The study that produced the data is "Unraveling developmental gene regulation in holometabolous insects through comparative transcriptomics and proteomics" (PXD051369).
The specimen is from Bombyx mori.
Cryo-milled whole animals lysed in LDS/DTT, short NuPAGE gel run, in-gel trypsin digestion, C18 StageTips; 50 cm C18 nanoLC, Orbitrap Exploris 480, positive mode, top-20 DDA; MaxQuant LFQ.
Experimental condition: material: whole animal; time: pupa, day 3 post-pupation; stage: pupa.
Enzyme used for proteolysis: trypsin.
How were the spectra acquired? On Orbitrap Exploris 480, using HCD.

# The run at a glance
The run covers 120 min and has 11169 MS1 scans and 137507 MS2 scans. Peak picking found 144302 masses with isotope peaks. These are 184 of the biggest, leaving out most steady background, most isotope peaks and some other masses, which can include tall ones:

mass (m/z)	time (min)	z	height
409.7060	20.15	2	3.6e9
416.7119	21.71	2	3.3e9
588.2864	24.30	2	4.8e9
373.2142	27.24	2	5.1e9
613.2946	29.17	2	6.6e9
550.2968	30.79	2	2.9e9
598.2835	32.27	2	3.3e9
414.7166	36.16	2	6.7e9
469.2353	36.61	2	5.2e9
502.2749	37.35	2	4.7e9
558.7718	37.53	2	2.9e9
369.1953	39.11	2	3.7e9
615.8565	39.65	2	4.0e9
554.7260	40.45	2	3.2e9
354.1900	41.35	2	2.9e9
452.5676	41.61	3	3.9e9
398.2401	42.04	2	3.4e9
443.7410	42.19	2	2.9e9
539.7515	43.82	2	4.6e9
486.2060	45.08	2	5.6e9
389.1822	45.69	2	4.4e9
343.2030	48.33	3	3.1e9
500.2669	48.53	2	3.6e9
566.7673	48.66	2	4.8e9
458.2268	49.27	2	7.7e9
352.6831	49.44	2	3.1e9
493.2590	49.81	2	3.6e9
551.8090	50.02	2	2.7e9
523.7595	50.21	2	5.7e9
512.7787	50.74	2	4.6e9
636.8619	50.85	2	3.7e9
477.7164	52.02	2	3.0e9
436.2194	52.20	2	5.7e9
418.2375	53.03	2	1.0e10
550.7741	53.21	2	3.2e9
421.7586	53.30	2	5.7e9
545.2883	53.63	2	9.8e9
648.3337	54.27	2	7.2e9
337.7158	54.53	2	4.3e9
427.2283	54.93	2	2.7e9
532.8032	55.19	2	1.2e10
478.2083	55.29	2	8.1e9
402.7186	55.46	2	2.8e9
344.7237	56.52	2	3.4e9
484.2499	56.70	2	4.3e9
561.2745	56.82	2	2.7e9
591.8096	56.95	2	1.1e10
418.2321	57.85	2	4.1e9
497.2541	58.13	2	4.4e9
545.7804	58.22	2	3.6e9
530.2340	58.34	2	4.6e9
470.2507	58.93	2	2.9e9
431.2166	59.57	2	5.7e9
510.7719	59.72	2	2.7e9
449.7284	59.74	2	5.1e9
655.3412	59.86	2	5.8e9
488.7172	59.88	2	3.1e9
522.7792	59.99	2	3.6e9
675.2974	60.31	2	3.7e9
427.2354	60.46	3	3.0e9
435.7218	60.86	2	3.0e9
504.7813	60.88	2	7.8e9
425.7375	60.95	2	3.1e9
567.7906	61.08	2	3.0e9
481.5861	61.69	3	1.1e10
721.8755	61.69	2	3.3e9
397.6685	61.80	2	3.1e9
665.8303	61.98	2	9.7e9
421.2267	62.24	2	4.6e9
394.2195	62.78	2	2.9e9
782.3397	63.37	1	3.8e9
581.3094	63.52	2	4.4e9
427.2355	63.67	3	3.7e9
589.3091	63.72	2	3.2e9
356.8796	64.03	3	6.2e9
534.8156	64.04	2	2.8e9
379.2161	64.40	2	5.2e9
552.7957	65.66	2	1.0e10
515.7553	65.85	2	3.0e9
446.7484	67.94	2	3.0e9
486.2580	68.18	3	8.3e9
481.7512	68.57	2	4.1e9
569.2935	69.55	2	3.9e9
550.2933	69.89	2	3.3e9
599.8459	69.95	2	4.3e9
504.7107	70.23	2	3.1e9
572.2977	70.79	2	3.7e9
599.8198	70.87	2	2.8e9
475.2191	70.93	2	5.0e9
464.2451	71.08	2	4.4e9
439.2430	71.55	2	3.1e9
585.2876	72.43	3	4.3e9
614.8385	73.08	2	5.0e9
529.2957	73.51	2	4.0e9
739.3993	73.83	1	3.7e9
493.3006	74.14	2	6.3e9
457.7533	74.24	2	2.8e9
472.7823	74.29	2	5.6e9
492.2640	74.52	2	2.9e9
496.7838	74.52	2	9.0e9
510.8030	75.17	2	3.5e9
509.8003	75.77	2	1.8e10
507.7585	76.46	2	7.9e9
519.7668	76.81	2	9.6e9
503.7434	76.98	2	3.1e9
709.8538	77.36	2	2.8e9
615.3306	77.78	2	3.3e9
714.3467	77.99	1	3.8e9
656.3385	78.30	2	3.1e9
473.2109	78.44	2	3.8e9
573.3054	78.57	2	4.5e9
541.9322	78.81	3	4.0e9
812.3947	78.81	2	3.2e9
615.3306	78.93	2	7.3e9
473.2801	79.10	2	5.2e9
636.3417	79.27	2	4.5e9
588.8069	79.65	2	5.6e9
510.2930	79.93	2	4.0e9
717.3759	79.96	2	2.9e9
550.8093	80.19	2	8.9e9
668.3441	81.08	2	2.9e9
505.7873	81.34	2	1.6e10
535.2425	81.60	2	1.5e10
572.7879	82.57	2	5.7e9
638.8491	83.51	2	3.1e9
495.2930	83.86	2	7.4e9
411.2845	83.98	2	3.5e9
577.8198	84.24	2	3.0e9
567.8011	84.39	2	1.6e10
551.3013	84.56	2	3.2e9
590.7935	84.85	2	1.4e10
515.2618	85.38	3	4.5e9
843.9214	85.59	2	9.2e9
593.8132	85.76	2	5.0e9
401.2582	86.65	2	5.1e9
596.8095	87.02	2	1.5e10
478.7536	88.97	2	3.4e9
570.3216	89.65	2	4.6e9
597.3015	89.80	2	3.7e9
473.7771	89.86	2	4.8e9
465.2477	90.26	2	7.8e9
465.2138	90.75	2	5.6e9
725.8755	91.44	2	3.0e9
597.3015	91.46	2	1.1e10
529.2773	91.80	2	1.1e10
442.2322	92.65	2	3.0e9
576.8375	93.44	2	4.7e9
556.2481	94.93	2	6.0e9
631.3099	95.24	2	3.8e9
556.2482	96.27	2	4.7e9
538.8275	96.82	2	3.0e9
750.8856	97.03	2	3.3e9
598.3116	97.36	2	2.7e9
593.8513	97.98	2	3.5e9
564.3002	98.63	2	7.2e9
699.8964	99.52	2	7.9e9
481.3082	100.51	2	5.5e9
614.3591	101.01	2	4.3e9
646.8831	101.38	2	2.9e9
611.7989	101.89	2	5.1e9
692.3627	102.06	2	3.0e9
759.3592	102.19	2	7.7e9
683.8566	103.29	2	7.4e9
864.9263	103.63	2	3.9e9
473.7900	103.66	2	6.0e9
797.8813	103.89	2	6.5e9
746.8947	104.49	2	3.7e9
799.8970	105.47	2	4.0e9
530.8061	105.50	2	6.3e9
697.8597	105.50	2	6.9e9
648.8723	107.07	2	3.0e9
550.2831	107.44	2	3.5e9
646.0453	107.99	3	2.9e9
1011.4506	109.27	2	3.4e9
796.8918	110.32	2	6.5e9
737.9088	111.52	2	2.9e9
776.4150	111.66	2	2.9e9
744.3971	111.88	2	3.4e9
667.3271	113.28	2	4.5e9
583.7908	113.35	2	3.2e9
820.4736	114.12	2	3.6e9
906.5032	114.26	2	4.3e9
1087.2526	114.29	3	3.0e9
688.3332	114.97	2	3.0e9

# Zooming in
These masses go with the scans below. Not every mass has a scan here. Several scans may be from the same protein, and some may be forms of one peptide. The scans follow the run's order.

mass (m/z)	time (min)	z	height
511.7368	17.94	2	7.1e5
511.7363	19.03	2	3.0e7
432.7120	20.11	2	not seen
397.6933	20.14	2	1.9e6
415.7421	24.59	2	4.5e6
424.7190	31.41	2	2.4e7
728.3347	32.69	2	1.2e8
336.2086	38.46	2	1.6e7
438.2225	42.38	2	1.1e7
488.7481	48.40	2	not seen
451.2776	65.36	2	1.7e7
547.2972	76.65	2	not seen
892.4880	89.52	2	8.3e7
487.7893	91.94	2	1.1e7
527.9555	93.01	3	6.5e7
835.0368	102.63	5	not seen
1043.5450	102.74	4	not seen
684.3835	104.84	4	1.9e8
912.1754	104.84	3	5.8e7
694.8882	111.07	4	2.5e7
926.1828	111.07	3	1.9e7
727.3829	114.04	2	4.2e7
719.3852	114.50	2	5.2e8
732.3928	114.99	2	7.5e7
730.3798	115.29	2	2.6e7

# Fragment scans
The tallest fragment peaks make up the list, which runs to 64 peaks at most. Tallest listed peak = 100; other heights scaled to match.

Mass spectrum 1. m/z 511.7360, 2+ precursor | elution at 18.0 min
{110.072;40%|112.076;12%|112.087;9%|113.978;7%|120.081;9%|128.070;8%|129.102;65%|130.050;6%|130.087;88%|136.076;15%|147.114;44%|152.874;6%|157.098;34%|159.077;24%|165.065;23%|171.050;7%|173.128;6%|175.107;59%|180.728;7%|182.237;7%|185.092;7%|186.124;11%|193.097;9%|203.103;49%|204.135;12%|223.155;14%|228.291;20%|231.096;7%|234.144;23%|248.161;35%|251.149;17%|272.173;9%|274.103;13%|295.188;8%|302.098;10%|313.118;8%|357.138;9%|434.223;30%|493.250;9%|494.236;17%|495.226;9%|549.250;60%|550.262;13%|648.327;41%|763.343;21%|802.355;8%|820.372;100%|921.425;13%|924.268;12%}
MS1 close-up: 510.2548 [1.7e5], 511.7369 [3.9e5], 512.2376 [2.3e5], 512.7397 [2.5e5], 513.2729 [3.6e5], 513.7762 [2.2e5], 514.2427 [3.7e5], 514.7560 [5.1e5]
Peak identities: 129.102 [y1-18] | 130.087 [y1-17] | 147.114 [y1] | 159.077 [internal TG] | 175.107 [a2] | 185.092 [b2-18] | 203.103 [b2] | 231.096 [internal ET] | 248.161 [y2] | 274.103 [internal TGD] | 302.098 [internal DGE] | 357.138 [b4-18] | 434.223 [y4] | 549.250 [y5] | 648.327 [y6] | 763.343 [y7] | 802.355 [y8-18] | 820.372 [y8] | 921.425 [y9]
Peptide matches:
  TTGDVDGETK, very high

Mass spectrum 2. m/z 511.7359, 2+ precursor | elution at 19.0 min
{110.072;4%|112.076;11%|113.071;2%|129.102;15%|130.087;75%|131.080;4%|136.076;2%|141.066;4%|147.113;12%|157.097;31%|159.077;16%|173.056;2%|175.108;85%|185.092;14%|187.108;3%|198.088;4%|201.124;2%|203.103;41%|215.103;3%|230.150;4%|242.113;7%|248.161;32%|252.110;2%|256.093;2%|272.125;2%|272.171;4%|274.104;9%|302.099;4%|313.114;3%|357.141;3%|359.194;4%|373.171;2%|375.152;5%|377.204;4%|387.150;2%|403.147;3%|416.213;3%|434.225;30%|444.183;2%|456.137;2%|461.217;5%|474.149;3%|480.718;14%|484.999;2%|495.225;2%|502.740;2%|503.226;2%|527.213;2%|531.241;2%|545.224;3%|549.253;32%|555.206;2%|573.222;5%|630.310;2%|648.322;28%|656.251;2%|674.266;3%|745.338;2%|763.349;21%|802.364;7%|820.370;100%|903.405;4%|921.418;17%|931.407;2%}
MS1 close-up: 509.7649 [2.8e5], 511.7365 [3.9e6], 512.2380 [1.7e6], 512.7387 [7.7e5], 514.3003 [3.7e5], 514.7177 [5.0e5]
Same precursor as scan 1. The peaks in common include scan 1's y1, y2, y4, y5, y6, y7, y8 and y9.
Peak identities: 129.102 [y1-18] | 130.087 [y1-17] | 141.066 [internal TG-18] | 147.113 [y1] | 159.077 [internal TG] | 173.056 [internal GD] | 175.108 [a2] | 185.092 [b2-18] | 187.108 [internal DV-28] | 203.103 [b2] | 215.103 [internal DV] | 230.150 [y2-18] | 242.113 [b3-18] | 248.161 [y2] | 256.093 [internal TGD-18] | 272.125 [internal GDV] | 274.104 [internal TGD] | 302.099 [internal DGE] | 357.141 [b4-18] | 359.194 [y3-18] | 373.171 [y7-18(2+)] | 375.152 [b4] | 377.204 [y3] | 387.150 [internal GDVD] | 403.147 [internal DGET] | 416.213 [y4-18] | 434.225 [y4] | 461.217 [y9(2+)] | 503.226 [precursor-17(2+)] | 531.241 [y5-18] | 549.253 [y5] | 630.310 [y6-18] | 648.322 [y6] | 745.338 [y7-18] | 763.349 [y7] | 802.364 [y8-18] | 820.370 [y8] | 903.405 [y9-18] | 921.418 [y9]
Peptide matches:
  TTGDVDGETK, very high

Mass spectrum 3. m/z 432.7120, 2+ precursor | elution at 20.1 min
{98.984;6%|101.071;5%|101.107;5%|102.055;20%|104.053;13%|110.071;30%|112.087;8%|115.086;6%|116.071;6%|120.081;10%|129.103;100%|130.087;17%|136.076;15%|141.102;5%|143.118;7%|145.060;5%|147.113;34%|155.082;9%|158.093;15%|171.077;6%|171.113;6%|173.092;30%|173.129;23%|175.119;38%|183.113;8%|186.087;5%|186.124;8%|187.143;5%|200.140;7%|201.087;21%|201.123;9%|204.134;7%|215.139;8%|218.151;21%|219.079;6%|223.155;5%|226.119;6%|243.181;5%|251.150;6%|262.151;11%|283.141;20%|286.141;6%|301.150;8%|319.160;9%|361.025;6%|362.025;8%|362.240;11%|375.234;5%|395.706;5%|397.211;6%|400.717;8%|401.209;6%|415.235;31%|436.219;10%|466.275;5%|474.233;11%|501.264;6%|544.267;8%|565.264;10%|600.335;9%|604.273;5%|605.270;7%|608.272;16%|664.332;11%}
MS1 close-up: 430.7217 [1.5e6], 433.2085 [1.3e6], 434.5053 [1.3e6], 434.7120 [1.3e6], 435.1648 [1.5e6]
Peak identities: 101.107 [imm K] | 102.055 [imm E] | 104.053 [imm M] | 129.103 [y1-18] | 130.087 [y1-17] | 147.113 [y1] | 173.092 [a2] | 200.140 [y2-18] | 201.087 [b2] | 201.123 [y2-17] | 218.151 [y2] | 283.141 [y5(2+)] | 436.219 [y4] | 501.264 [y5-64] | 565.264 [y5] | 600.335 [y6-64] | 664.332 [y6]
Peptide matches:
  AEVEAM(+15.99)AK, very high

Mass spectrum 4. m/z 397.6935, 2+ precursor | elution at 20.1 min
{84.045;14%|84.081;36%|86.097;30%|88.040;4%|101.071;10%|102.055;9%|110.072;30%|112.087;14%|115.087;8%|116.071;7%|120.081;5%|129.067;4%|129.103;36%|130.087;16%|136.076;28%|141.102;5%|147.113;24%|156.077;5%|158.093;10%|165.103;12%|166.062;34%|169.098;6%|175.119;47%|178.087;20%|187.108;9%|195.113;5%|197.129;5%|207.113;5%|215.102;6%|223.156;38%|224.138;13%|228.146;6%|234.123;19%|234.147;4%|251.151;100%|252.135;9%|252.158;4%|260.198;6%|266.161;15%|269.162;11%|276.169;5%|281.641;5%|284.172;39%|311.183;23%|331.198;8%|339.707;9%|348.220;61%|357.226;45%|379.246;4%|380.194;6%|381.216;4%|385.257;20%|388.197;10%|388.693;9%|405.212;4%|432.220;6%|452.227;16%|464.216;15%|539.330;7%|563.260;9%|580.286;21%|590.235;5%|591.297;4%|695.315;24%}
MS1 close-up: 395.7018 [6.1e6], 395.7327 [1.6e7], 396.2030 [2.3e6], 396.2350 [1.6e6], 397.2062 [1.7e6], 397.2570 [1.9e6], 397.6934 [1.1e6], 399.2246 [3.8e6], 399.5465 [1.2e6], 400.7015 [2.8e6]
Peak identities: 84.045 [imm Q-17] | 88.040 [imm D] | 101.071 [imm Q] | 112.087 [imm R-17] | 136.076 [imm Y] | 158.093 [y1-17] | 175.119 [y1] | 187.108 [a2] | 215.102 [b2] | 388.693 [precursor-18(2+)] | 452.227 [y4] | 563.260 [y5-17] | 580.286 [y5] | 695.315 [y6]
Peptide matches:
  VDQGGYR, moderate

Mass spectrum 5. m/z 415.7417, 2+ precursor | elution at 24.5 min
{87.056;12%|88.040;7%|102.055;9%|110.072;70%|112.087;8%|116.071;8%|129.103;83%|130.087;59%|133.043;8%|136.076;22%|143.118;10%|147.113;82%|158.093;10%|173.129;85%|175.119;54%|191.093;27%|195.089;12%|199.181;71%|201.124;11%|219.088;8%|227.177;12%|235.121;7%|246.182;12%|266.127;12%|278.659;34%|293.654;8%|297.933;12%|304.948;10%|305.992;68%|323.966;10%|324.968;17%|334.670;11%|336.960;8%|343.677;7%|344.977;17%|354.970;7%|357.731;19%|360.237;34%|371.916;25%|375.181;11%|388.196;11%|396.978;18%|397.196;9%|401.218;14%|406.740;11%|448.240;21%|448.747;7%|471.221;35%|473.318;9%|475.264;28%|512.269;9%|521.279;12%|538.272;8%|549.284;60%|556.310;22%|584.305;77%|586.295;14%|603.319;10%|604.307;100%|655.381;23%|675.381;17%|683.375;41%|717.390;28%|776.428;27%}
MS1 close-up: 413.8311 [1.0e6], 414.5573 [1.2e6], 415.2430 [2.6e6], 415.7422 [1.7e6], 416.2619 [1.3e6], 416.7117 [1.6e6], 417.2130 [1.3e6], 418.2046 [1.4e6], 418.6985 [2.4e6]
Peak identities: -
Peptide matches: not identified

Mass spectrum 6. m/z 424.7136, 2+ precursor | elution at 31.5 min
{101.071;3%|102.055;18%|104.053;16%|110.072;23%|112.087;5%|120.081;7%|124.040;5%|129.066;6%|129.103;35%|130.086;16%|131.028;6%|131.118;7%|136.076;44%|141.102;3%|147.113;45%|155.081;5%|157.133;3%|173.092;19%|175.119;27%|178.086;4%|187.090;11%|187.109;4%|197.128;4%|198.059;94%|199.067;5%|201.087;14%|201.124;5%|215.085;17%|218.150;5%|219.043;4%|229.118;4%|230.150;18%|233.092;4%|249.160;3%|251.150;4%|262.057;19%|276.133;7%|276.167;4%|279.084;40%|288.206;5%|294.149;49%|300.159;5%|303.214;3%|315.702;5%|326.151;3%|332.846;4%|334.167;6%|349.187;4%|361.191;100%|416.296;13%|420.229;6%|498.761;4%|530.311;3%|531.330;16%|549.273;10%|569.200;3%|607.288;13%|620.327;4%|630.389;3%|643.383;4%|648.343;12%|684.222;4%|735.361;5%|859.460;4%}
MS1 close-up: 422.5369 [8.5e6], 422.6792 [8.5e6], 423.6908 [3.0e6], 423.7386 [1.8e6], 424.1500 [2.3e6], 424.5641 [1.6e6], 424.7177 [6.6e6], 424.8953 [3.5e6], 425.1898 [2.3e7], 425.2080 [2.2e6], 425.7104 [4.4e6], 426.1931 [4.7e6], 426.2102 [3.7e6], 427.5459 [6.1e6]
Against scan 3, this peptide measures about 16.00 Da lighter. Recurring here: scan 3's b2, y1 and y2. Shifted by that mass: scan 3's y4 to 420.229, y5 to 549.273, y6 to 648.343.
Peak identities: 102.055 [imm E] | 104.053 [imm M] | 129.103 [y1-18] | 130.086 [y1-17] | 147.113 [y1] | 173.092 [a2] | 201.087 [b2] | 201.124 [y2-17] | 218.150 [y2] | 300.159 [b3] | 349.187 [y3] | 420.229 [y4] | 549.273 [y5] | 648.343 [y6]
Peptide matches:
  AEVEAMAK, very high

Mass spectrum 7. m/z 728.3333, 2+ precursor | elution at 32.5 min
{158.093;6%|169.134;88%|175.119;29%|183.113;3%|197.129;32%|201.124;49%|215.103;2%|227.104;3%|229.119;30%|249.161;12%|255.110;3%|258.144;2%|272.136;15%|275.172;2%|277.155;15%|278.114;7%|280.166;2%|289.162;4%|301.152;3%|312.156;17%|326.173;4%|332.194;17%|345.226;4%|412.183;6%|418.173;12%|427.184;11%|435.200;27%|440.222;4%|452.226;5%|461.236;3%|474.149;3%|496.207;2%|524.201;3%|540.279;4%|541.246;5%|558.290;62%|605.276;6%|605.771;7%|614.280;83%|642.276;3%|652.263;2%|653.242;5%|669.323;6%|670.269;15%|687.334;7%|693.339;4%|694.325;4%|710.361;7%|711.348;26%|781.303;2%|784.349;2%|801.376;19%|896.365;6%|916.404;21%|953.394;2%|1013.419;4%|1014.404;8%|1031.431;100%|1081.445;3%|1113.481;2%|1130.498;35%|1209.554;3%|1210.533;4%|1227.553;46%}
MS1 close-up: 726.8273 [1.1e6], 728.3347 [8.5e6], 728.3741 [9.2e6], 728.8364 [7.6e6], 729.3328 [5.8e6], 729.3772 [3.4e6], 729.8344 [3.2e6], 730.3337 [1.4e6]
Peak identities: 169.134 [internal PV-28] | 197.129 [internal PV] | 201.124 [a2] | 215.103 [internal VD] | 227.104 [internal EP] | 229.119 [b2] | 258.144 [y2-17] | 275.172 [y2] | 312.156 [internal PVD] | 326.173 [b3] | 332.194 [y3] | 412.183 [internal PEGQ] | 427.184 [internal PVDD] | 461.236 [y4] | 474.149 [internal DDNE] | 540.279 [y5-18] | 558.290 [y5] | 605.276 [y11-18(2+)] | 605.771 [y11-17(2+)] | 614.280 [y11(2+)] | 669.323 [y6-18] | 670.269 [internal PVDDNE] | 687.334 [y6] | 784.349 [y7-17] | 801.376 [y7] | 916.404 [y8] | 1013.419 [y9-18] | 1014.404 [y9-17] | 1031.431 [y9] | 1113.481 [y10-17] | 1130.498 [y10] | 1210.533 [y11-17] | 1227.553 [y11]
Peptide matches:
  VEPVDDNEPEGQK, very high

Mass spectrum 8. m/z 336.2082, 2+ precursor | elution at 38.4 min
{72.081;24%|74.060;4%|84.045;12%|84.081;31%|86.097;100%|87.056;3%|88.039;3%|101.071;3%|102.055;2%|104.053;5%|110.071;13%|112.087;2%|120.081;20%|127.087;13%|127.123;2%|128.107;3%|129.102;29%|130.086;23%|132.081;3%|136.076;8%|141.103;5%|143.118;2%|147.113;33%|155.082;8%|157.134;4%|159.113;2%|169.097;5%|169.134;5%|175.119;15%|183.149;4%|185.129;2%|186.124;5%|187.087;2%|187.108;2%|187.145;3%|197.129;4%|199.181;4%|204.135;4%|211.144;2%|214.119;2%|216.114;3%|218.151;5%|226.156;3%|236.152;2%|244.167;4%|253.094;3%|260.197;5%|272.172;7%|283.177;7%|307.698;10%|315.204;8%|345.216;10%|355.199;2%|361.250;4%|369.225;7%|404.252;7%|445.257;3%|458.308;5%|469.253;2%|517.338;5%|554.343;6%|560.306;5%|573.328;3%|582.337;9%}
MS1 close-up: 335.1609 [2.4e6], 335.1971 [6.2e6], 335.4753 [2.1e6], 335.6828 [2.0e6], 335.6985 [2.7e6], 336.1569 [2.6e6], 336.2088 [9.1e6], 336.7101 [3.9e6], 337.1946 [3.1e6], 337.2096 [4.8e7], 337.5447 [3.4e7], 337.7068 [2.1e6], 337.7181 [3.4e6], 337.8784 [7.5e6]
Peak identities: 84.081 [imm K-17] | 86.097 [imm L/I] | 127.087 [a2] | 129.102 [y1-18] | 130.086 [y1-17] | 147.113 [y1] | 155.082 [b2] | 260.197 [y2] | 307.698 [y6(2+)] | 355.199 [b4] | 404.252 [y4] | 517.338 [y5]
Peptide matches:
  GPISGIK, very high

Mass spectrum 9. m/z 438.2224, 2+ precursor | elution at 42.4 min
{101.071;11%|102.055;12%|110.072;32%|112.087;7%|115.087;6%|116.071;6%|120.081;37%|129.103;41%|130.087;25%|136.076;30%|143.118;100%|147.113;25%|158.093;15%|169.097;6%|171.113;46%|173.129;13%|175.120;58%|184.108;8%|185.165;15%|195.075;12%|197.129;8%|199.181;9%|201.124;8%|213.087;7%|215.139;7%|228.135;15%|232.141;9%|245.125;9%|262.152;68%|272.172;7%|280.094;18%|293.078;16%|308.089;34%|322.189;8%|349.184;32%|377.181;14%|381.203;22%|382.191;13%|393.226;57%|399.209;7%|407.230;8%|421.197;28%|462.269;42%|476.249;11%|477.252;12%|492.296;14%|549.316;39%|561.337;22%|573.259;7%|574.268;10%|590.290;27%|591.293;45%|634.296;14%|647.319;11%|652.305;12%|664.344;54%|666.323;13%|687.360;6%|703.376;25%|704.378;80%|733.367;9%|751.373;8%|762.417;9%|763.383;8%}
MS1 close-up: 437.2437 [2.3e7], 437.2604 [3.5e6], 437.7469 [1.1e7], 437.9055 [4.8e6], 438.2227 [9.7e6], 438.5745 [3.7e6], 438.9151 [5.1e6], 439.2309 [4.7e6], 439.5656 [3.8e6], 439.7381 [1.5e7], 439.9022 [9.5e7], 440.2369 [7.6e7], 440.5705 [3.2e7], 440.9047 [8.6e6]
Peak identities: 112.087 [imm R-17] | 120.081 [imm F] | 158.093 [y1-17] | 175.120 [y1] | 184.108 [a2] | 195.075 [b2-17] | 228.135 [internal GVA] | 322.189 [y2] | 381.203 [y7(2+)] | 393.226 [y3] | 492.296 [y4] | 549.316 [y5] | 647.319 [y6-17] | 664.344 [y6]
Peptide matches:
  NPDGVAFR, very high

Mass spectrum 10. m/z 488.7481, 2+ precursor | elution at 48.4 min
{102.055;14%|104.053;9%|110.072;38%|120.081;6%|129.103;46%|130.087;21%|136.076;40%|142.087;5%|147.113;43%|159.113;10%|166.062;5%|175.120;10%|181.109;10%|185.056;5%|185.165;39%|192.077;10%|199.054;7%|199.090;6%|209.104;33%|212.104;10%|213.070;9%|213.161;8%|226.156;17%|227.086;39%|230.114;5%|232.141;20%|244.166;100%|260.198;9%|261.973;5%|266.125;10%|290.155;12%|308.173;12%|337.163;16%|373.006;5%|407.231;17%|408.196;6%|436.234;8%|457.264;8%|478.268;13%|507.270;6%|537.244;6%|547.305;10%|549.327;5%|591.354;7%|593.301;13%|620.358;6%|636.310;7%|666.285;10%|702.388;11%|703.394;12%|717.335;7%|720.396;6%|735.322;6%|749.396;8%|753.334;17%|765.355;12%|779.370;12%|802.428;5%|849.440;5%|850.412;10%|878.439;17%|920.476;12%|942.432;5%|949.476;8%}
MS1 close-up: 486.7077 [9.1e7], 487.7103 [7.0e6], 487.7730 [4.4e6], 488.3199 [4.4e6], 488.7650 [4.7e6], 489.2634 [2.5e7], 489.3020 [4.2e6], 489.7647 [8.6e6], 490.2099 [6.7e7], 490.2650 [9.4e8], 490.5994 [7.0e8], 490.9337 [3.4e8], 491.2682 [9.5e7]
Peak identities: 104.053 [imm M] | 175.120 [y1] | 185.056 [b2-18] | 547.305 [y4] | 703.394 [y6]
Peptide matches:
  DSAGVLMQR, high

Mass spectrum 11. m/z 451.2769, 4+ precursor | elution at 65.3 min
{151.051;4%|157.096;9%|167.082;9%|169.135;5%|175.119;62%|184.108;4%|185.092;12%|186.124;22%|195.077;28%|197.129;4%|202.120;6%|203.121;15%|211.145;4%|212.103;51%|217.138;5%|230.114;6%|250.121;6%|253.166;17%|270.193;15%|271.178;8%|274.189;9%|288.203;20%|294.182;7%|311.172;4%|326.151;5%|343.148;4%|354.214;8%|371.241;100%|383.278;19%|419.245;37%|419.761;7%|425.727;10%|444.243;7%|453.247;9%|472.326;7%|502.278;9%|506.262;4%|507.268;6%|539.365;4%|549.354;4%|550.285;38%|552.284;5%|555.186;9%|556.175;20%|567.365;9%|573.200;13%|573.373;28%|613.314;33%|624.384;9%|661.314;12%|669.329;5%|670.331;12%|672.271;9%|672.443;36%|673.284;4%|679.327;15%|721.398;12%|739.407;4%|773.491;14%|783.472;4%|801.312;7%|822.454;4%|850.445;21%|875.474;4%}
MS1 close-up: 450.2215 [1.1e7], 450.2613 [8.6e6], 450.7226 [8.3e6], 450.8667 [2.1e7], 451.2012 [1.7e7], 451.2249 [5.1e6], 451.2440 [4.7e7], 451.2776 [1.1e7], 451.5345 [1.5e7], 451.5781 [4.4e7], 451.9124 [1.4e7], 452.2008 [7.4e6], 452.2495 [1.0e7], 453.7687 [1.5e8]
Peak identities: -
Peptide matches: unassigned

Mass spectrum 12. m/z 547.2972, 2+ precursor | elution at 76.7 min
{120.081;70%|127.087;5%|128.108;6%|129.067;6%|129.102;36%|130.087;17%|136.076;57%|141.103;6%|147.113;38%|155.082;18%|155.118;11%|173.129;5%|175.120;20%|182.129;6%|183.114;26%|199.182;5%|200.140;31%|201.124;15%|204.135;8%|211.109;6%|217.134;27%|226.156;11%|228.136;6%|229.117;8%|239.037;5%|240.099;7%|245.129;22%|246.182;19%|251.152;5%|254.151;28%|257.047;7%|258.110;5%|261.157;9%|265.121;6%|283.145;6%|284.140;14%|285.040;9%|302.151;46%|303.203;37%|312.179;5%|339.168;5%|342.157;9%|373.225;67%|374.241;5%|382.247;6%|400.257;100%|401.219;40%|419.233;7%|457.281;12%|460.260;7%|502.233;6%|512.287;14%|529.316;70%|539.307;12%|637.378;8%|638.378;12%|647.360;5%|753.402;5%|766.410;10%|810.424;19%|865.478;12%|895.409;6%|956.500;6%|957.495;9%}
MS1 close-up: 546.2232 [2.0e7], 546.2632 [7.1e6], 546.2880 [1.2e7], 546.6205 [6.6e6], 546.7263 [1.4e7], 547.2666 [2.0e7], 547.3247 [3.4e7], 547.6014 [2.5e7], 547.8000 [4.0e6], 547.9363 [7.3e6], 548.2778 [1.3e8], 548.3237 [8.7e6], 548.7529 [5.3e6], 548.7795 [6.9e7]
Peak identities: 120.081 [imm F] | 175.120 [y1] | 201.124 [a2] | 211.109 [b2-18] | 229.117 [b2] | 637.378 [y5] | 766.410 [y6] | 865.478 [y7]
Peptide matches:
  EVVETFLTR, low

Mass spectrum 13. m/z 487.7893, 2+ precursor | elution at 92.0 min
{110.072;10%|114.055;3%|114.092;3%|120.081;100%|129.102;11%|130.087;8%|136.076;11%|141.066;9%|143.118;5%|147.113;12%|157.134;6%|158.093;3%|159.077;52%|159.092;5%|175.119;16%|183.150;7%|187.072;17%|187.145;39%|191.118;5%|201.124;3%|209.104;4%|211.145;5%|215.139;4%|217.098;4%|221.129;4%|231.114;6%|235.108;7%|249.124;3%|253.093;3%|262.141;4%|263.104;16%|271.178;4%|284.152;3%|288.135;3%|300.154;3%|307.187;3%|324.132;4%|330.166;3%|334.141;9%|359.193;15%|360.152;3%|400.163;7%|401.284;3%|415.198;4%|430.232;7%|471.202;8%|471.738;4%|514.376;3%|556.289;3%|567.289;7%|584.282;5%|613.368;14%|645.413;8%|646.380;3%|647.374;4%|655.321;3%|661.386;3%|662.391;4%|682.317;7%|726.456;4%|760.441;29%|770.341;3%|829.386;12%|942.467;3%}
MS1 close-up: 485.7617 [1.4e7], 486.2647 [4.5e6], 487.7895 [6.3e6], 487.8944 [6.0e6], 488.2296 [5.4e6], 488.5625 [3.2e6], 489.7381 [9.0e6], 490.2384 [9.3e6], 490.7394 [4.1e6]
Peak identities: 158.093 [y1-17] | 175.119 [y1] | 187.145 [a2] | 215.139 [b2] | 271.178 [y2-17] | 330.166 [b3] | 401.284 [y3] | 514.376 [y4] | 645.413 [y5] | 760.441 [y6]
Peptide matches:
  TIDMILIR, very high
Likely also present: DAFDALFDHAPDK/3 at m/z 487.89, with 147.113 [y1] | 187.072 [b2] | 262.141 [y2] | 334.141 [b3] | 359.193 [y3] | 430.232 [y4] | 567.289 [y5] | 682.317 [y6] | 829.386 [y7] | 942.467 [y8]

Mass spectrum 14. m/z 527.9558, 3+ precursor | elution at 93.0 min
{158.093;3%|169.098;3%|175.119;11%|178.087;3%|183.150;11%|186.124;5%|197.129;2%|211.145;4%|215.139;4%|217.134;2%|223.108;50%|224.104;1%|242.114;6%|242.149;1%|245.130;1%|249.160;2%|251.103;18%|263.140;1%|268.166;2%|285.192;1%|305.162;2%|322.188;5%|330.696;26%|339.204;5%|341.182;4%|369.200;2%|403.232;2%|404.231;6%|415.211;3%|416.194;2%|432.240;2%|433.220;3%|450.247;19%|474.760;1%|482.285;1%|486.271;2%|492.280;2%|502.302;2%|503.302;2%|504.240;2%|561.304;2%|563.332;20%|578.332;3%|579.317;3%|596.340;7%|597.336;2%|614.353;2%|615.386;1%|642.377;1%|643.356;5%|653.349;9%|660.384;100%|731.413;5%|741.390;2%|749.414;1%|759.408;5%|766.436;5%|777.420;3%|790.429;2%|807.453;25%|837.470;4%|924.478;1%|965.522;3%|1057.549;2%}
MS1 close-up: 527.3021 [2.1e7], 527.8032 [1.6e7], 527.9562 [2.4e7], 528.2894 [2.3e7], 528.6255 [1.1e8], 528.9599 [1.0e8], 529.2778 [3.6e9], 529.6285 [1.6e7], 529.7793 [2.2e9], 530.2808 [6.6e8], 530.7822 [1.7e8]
Peak identities: -
Peptide matches: none found

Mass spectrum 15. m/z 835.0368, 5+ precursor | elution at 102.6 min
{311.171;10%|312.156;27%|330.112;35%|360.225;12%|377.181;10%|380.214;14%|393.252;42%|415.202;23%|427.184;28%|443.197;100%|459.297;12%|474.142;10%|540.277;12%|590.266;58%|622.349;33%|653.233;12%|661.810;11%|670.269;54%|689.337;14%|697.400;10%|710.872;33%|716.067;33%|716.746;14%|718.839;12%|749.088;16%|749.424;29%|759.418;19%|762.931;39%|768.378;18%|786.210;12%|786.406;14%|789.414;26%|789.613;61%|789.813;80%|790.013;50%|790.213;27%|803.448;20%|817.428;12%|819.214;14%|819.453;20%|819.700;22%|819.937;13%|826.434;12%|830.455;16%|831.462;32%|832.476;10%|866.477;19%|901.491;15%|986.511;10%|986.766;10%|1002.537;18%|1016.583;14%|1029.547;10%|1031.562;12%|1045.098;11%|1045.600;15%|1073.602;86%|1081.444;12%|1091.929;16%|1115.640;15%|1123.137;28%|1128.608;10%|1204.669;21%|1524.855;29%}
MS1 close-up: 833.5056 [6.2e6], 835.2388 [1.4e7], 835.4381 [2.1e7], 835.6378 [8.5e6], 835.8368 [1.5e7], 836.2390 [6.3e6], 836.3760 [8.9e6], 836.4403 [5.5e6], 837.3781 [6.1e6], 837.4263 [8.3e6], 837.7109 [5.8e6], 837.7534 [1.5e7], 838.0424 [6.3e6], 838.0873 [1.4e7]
Peak identities: 311.171 [internal PNV] | 312.156 [internal PVD] | 360.225 [y4] | 377.181 [internal NVY] | 380.214 [y7(2+)] | 427.184 [internal PVDD] | 459.297 [y5] | 540.277 [b5] | 622.349 [y6] | 670.269 [internal PVDDNE] | 716.067 [y22(3+)] | 749.088 [y23(3+)] | 749.424 [y23(3+)+i] | 759.418 [y7] | 762.931 [y15(2+)] | 789.414 [y38(5+)] | 789.613 [y38(5+)+i] | 789.813 [y38(5+)+2i] | 790.013 [y38(5+)+3i] | 803.448 [y24(3+)] | 830.455 [y8] | 831.462 [y16(2+)] | 901.491 [y9] | 986.511 [b28(3+)] | 1002.537 [y10] | 1016.583 [y20(2+)] | 1045.098 [y21(2+)] | 1045.600 [y21(2+)+i] | 1073.602 [y22(2+)] | 1091.929 [y32(3+)] | 1115.640 [y11] | 1123.137 [y23(2+)] | 1204.669 [y24(2+)] | 1524.855 [y15]
Peptide matches:
  VEPVDDNEPEGQKLNVYVGGGSLIHPNVVLTAAHYVAAAK, high

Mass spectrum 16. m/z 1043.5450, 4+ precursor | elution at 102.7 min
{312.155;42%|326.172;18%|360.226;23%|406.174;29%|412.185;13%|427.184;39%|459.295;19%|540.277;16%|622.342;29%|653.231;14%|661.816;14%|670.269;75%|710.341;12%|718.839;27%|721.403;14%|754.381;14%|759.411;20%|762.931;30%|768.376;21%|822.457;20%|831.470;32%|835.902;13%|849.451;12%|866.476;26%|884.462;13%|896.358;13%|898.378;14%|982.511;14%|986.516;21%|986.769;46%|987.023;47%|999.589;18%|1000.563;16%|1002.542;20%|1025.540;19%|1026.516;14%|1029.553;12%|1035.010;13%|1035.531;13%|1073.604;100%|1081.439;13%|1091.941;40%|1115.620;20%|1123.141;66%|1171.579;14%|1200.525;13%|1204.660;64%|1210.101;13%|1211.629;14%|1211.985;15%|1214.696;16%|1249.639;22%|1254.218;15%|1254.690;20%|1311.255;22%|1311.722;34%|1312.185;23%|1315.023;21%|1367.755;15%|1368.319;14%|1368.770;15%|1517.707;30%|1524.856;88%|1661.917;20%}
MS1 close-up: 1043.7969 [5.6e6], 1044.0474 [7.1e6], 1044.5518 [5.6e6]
Same neutral mass as scan 15, in a different charge state and at about the same time. Recurring here: scan 15's y11, y15, y15(2+), y16(2+), y22(2+), y23(2+), y24(2+) and y32(3+).
Peak identities: 312.155 [internal PVD] | 326.172 [b3] | 360.226 [y4] | 412.185 [internal PEGQ] | 427.184 [internal PVDD] | 459.295 [y5] | 540.277 [b5] | 670.269 [internal PVDDNE] | 759.411 [y7] | 762.931 [y15(2+)] | 822.457 [y16-18(2+)] | 831.470 [y16(2+)] | 884.462 [y9-17] | 898.378 [b8] | 986.516 [y38(4+)] | 986.769 [y38(4+)+i] | 987.023 [y38(4+)+2i] | 1002.542 [y10] | 1073.604 [y22(2+)] | 1091.941 [y32(3+)] | 1115.620 [y11] | 1123.141 [y23(2+)] | 1204.660 [y24(2+)] | 1214.696 [y12] | 1249.639 [y36(3+)] | 1315.023 [y38(3+)] | 1367.755 [y27(2+)] | 1524.856 [y15] | 1661.917 [y16]
Peptide matches:
  VEPVDDNEPEGQKLNVYVGGGSLIHPNVVLTAAHYVAAAK, high

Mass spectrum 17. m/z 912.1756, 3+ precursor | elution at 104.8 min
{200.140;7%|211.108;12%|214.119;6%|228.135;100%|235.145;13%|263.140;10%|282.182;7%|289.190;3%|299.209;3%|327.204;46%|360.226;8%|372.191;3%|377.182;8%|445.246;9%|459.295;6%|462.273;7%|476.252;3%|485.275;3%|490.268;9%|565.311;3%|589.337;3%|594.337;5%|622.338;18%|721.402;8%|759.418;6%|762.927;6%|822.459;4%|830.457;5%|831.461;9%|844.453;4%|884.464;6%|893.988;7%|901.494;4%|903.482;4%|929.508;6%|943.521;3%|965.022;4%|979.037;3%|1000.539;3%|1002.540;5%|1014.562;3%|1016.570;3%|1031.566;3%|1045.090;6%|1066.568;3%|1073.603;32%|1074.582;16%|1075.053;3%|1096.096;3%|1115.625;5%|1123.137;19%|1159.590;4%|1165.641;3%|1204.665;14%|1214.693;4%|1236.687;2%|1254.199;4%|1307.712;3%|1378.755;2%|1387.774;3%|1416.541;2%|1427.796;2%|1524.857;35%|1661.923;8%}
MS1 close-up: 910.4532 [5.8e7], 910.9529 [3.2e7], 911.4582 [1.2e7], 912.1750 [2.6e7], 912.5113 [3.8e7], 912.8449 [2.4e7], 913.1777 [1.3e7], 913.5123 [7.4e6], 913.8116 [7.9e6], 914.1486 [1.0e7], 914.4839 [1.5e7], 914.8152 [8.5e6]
Compared with scan 15, the neutral mass is about 1436.64 Da lighter. Recurring here: scan 15's y11, y15, y15(2+), y16(2+), y20(2+), y21(2+), y23(2+) and y24(2+).
Peak identities: 200.140 [a2] | 211.108 [b2-17] | 214.119 [internal NV] | 228.135 [b2] | 235.145 [internal VY-28] | 263.140 [internal VY] | 289.190 [y3] | 299.209 [a3] | 327.204 [b3] | 360.226 [y4] | 377.182 [internal NVY] | 459.295 [y5] | 462.273 [a4] | 476.252 [internal NVYV] | 490.268 [b4] | 589.337 [b5] | 759.418 [y7] | 762.927 [y15(2+)] | 822.459 [y16-18(2+)] | 830.457 [y8] | 831.461 [y16(2+)] | 884.464 [y9-17] | 901.494 [y9] | 1002.540 [y10] | 1016.570 [y20(2+)] | 1045.090 [y21(2+)] | 1073.603 [b11] | 1115.625 [y11] | 1123.137 [y23(2+)] | 1204.665 [y24(2+)] | 1214.693 [y12] | 1254.199 [y25(2+)] | 1307.712 [b13] | 1427.796 [y14] | 1524.857 [y15] | 1661.923 [y16]
Peptide matches:
  LNVYVGGGSLIHPNVVLTAAHYVAAAK, very high

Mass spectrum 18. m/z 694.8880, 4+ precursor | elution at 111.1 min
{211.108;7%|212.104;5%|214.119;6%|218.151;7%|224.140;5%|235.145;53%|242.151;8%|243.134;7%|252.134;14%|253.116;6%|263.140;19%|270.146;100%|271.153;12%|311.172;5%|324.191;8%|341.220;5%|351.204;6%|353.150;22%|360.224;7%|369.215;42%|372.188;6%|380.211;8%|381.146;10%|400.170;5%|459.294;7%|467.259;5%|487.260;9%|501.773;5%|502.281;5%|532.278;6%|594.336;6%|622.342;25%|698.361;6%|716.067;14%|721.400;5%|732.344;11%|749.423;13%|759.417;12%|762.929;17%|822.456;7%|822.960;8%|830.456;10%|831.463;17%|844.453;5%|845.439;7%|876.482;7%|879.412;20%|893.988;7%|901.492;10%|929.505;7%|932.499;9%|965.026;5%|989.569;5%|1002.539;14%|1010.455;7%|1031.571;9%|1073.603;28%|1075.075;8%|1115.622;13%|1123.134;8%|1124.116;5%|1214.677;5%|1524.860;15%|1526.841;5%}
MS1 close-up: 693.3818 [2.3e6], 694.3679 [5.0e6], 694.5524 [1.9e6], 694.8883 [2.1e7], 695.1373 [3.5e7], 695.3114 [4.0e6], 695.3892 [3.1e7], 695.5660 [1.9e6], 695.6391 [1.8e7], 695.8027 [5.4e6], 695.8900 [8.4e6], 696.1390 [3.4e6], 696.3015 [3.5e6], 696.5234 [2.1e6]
Against scan 17, this peptide measures about 42.02 Da heavier. Recurring here: that scan's y4, y5, y7, y8, y9, y15, y15(2+) and y23(2+). Shifted by that mass: that scan's b2 to 270.146, b3 to 369.215, b4 to 532.278, b11 to 1115.622.
Peak identities: 212.104 [internal PN] | 214.119 [internal NV] | 218.151 [y2] | 235.145 [internal VY-28] | 242.151 [a2] | 252.134 [b2-18] | 253.116 [b2-17] | 263.140 [internal VY] | 270.146 [b2] | 311.172 [internal PNV] | 341.220 [a3] | 351.204 [b3-18] | 360.224 [y4] | 369.215 [b3] | 380.211 [y7(2+)] | 459.294 [y5] | 501.773 [y10(2+)] | 532.278 [b4] | 716.067 [y22(3+)] | 759.417 [y7] | 762.929 [y15(2+)] | 822.456 [b16-18(2+)] | 822.960 [b16-18(2+)+i] | 830.456 [y8] | 831.463 [b16(2+)] | 901.492 [y9] | 965.026 [b19-18(2+)] | 1002.539 [b10] | 1073.603 [y22(2+)] | 1115.622 [b11] | 1123.134 [y23(2+)] | 1524.860 [y15]
Peptide matches:
  (+42.01)-LNVYVGGGSLIHPNVVLTAAHYVAAAK, moderate

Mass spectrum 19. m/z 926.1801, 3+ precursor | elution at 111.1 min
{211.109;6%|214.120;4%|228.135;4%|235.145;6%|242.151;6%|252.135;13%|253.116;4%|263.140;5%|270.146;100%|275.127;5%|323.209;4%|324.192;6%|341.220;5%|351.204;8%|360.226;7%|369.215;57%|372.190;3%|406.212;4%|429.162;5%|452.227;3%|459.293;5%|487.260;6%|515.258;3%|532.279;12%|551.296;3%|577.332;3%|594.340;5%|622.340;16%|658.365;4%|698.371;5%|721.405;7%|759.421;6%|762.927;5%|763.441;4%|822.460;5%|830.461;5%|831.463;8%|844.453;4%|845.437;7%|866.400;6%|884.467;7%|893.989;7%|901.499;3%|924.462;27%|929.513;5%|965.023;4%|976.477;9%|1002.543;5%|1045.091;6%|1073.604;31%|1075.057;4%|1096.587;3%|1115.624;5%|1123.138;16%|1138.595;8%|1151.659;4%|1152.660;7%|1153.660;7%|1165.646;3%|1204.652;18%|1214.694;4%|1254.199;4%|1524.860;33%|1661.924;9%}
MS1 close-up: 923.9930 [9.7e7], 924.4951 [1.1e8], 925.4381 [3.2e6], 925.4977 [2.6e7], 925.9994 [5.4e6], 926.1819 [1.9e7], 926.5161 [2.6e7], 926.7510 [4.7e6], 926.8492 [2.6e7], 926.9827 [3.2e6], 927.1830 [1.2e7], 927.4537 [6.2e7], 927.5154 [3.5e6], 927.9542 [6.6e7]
Relative to scan 17, the neutral mass is about 42.01 Da heavier. Shared peaks include that scan's y9, y12, y15, y15(2+), y21(2+), y23(2+), y24(2+) and y25(2+). Moved by the same mass: scan 17's b2 to 270.146, b3 to 369.215, b4 to 532.279, b11 to 1115.624.
Peak identities: 214.120 [internal NV] | 235.145 [internal VY-28] | 242.151 [a2] | 252.135 [b2-18] | 253.116 [b2-17] | 263.140 [internal VY] | 270.146 [b2] | 341.220 [a3] | 351.204 [b3-18] | 360.226 [y4] | 369.215 [b3] | 459.293 [y5] | 515.258 [b4-17] | 532.279 [b4] | 759.421 [y7] | 762.927 [y15(2+)] | 822.460 [b16-18(2+)] | 830.461 [y8] | 831.463 [b16(2+)] | 884.467 [y9-17] | 901.499 [y9] | 929.513 [b18-18(2+)] | 965.023 [b19-18(2+)] | 1002.543 [b10] | 1045.091 [y21(2+)] | 1073.604 [y22(2+)] | 1115.624 [b11] | 1123.138 [y23(2+)] | 1204.652 [y24(2+)] | 1214.694 [y12] | 1254.199 [y25(2+)] | 1524.860 [y15] | 1661.924 [b16]
Peptide matches:
  (+42.01)-LNVYVGGGSLIHPNVVLTAAHYVAAAK, moderate

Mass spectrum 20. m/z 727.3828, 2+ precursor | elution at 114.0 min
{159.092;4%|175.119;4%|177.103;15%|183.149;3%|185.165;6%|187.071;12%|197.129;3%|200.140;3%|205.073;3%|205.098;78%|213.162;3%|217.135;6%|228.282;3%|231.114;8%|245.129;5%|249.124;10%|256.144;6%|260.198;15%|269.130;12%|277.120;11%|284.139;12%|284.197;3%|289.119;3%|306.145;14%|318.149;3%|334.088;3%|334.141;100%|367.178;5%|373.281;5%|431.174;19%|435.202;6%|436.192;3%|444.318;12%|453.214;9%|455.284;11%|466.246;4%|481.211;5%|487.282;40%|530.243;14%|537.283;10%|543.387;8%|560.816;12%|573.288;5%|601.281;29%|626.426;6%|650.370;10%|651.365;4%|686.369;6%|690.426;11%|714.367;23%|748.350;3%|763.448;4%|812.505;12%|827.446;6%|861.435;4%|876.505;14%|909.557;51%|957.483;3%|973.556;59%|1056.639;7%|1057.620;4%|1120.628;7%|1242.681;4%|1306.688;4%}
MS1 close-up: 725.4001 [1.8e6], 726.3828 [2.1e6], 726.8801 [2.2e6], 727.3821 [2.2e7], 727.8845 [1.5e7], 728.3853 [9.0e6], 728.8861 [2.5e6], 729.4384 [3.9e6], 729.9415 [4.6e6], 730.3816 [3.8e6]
Peak identities: 159.092 [imm W] | 177.103 [a2] | 187.071 [internal GE] | 205.098 [b2] | 217.135 [internal FP-28] | 245.129 [internal FP] | 249.124 [internal EF-28] | 256.144 [internal PW-28] | 260.198 [y2] | 277.120 [internal EF] | 284.139 [internal PW] | 284.197 [internal VAI] | 306.145 [a3] | 318.149 [internal M(+15.99)VA] | 334.141 [b3] | 373.281 [y3] | 431.174 [internal PWM(+15.99)] | 444.318 [y4] | 453.214 [a4] | 455.284 [y8-64(2+)] | 481.211 [b4] | 487.282 [y8(2+)] | 530.243 [internal PWM(+15.99)V] | 543.387 [y5] | 560.816 [y9(2+)] | 601.281 [internal PWM(+15.99)VA] | 626.426 [y6-64] | 690.426 [y6] | 714.367 [internal PWM(+15.99)VAI] | 812.505 [y7-64] | 876.505 [y7] | 909.557 [y8-64] | 973.556 [y8] | 1120.628 [y9] | 1306.688 [y11]
Peptide matches:
  FGEFPWM(+15.99)VAILK, very high

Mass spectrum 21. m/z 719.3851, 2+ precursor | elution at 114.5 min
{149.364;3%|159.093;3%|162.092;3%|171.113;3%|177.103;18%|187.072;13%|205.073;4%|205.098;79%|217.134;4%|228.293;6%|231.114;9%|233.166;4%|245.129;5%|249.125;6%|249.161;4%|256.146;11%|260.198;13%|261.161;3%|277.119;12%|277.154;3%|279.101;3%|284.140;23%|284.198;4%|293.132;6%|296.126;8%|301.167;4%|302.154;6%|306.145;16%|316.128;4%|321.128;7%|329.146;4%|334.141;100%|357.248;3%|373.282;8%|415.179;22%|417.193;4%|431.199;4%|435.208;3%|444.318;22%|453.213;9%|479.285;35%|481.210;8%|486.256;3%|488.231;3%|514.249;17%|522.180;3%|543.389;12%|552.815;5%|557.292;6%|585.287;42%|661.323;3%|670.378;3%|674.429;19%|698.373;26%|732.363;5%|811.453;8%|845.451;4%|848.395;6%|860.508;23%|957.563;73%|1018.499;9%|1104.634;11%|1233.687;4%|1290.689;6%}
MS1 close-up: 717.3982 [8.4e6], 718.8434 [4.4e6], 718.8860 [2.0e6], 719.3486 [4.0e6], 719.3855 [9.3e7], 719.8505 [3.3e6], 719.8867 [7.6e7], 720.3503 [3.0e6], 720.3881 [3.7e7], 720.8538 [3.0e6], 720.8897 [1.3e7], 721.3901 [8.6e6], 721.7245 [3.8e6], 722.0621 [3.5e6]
Against scan 20, the neutral mass is about 16.00 Da lighter. The peaks in common include scan 20's b2, b3, b4, y2, y3, y4 and y5. Moved by the same mass, divided by the ion's charge: that scan's y6 to 674.429, y7 to 860.508, y8 to 957.563, y8(2+) to 479.285, y9 to 1104.634.
Peak identities: 159.093 [imm W] | 171.113 [internal VA] | 177.103 [a2] | 187.072 [internal GE] | 205.098 [b2] | 217.134 [internal FP-28] | 245.129 [internal FP] | 249.125 [internal EF-28] | 256.146 [internal PW-28] | 260.198 [y2] | 277.119 [internal EF] | 284.140 [internal PW] | 284.198 [internal VAI] | 302.154 [internal MVA] | 306.145 [a3] | 316.128 [b3-18] | 334.141 [b3] | 373.282 [y3] | 415.179 [internal PWM] | 444.318 [y4] | 453.213 [a4] | 479.285 [y8(2+)] | 481.210 [b4] | 488.231 [internal WMVA] | 514.249 [internal PWMV] | 543.389 [y5] | 552.815 [y9(2+)] | 585.287 [internal PWMVA] | 674.429 [y6] | 698.373 [internal PWMVAI] | 860.508 [y7] | 957.563 [y8] | 1104.634 [y9] | 1290.689 [y11]
Peptide matches:
  FGEFPWMVAILK, very high

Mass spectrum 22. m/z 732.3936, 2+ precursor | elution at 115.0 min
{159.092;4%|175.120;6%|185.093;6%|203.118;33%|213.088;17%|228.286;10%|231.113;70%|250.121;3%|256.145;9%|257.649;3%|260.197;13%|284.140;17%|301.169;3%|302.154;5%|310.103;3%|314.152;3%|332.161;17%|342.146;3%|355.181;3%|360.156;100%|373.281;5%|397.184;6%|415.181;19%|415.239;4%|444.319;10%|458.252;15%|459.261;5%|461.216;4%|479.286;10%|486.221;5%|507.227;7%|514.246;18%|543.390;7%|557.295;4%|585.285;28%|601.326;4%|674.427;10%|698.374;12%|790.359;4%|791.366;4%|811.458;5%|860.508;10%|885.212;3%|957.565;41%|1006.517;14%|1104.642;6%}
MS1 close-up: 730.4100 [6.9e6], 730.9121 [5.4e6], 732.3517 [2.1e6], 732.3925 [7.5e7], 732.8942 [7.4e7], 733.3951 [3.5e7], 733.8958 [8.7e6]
Compared with scan 21, this peptide measures about 26.02 Da heavier. The peaks in common include scan 21's y3, y4, y5, y6, y7, y8, y8(2+) and y9. Shifted by that mass: scan 21's b2 to 231.113, b3 to 360.156, b4 to 507.227.
Peak identities: 159.092 [imm W] | 203.118 [a2] | 231.113 [b2] | 256.145 [internal PW-28] | 260.197 [y2] | 284.140 [internal PW] | 302.154 [internal MVA] | 332.161 [a3] | 342.146 [b3-18] | 360.156 [b3] | 373.281 [y3] | 415.181 [internal PWM] | 415.239 [internal MVAI] | 444.319 [y4] | 479.286 [y8(2+)] | 507.227 [b4] | 514.246 [internal PWMV] | 543.390 [y5] | 585.285 [internal PWMVA] | 674.427 [y6] | 698.374 [internal PWMVAI] | 790.359 [b6] | 860.508 [y7] | 957.565 [y8] | 1104.642 [y9]
Peptide matches:
  (+26.02)-FGEFPWMVAILK, high

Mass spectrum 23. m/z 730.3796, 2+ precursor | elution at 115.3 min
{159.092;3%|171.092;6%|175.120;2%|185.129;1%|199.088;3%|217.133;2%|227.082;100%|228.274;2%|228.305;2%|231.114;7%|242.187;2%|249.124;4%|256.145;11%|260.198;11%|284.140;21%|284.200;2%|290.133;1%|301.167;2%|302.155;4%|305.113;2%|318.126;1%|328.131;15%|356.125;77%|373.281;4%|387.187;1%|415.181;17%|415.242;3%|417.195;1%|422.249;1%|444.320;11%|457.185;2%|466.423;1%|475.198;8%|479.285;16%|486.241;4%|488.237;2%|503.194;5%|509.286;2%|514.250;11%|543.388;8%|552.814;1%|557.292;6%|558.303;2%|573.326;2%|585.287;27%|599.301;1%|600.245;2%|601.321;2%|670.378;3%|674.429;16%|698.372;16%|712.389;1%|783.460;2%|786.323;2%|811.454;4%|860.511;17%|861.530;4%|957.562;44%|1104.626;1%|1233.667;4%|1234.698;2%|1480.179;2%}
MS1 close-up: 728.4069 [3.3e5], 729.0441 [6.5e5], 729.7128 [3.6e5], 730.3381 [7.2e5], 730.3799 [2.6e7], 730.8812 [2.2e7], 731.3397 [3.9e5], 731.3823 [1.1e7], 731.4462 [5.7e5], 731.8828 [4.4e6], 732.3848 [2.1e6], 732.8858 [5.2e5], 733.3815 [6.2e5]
Peak identities: -
Peptide matches: unknown

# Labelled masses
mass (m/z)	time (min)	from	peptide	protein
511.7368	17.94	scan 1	TTGDVDGETK	SPH1
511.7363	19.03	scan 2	TTGDVDGETK	SPH1
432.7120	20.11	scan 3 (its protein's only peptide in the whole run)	AEVEAM(+15.99)AK	Uncharacterized protein (A0A8R2C766) (rests on one peptide)
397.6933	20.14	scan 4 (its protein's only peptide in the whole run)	VDQGGYR (uncertain)	Putative cuticle protein (C6KHQ4), if the peptide is right (rests on one peptide)
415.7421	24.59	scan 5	not assigned	-
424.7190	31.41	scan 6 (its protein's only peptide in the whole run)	AEVEAMAK	Uncharacterized protein (A0A8R2C766) (rests on one peptide)
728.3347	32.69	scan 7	VEPVDDNEPEGQK	SPH1
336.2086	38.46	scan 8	GPISGIK	Cation efflux protein transmembrane domain-containing protein (A0A8R2ATV5)
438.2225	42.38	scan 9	NPDGVAFR	SPH1
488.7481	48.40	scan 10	DSAGVLMQR	Cation efflux protein transmembrane domain-containing protein (A0A8R2ATV5)
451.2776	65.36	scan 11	not assigned	-
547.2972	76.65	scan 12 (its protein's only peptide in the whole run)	EVVETFLTR (uncertain)	Protein MAK10 homolog (A0A8R2C9G5), if the peptide is right (rests on one peptide)
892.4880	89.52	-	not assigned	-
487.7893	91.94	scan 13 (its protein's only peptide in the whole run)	TIDMILIR	HEAT repeat-containing protein 1 (A0A8R2LVI9) (rests on one peptide)
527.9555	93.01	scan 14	not assigned	-
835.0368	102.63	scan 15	VEPVDDNEPEGQKLNVYVGGGSLIHPNVVLTAAHYVAAAK	SPH1
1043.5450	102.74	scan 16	VEPVDDNEPEGQKLNVYVGGGSLIHPNVVLTAAHYVAAAK	SPH1
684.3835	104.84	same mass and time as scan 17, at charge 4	LNVYVGGGSLIHPNVVLTAAHYVAAAK	SPH1
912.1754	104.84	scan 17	LNVYVGGGSLIHPNVVLTAAHYVAAAK	SPH1
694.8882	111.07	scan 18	(+42.01)-LNVYVGGGSLIHPNVVLTAAHYVAAAK (uncertain)	SPH1, if the peptide is right
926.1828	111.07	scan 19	(+42.01)-LNVYVGGGSLIHPNVVLTAAHYVAAAK (uncertain)	SPH1, if the peptide is right
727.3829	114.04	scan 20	FGEFPWM(+15.99)VAILK	SPH1
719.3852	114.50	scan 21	FGEFPWMVAILK	SPH1
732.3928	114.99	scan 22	(+26.02)-FGEFPWMVAILK	SPH1
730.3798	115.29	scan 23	not assigned	-

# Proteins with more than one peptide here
- Scans 1, 2, 7, 9, 15, 16, 17, 20, 21 and 22: 6 peptides of Phenoloxidase-activating factor 2 (SPH1, Q8I9N4). These scans cover residues 145-214 of its 420 residues. Scans 18 and 19 may belong here too.
- Scans 8 and 10: 2 peptides of Cation efflux protein transmembrane domain-containing protein (101741721, A0A8R2ATV5). These scans cover residues 14-20 and 253-261 of its 341 residues.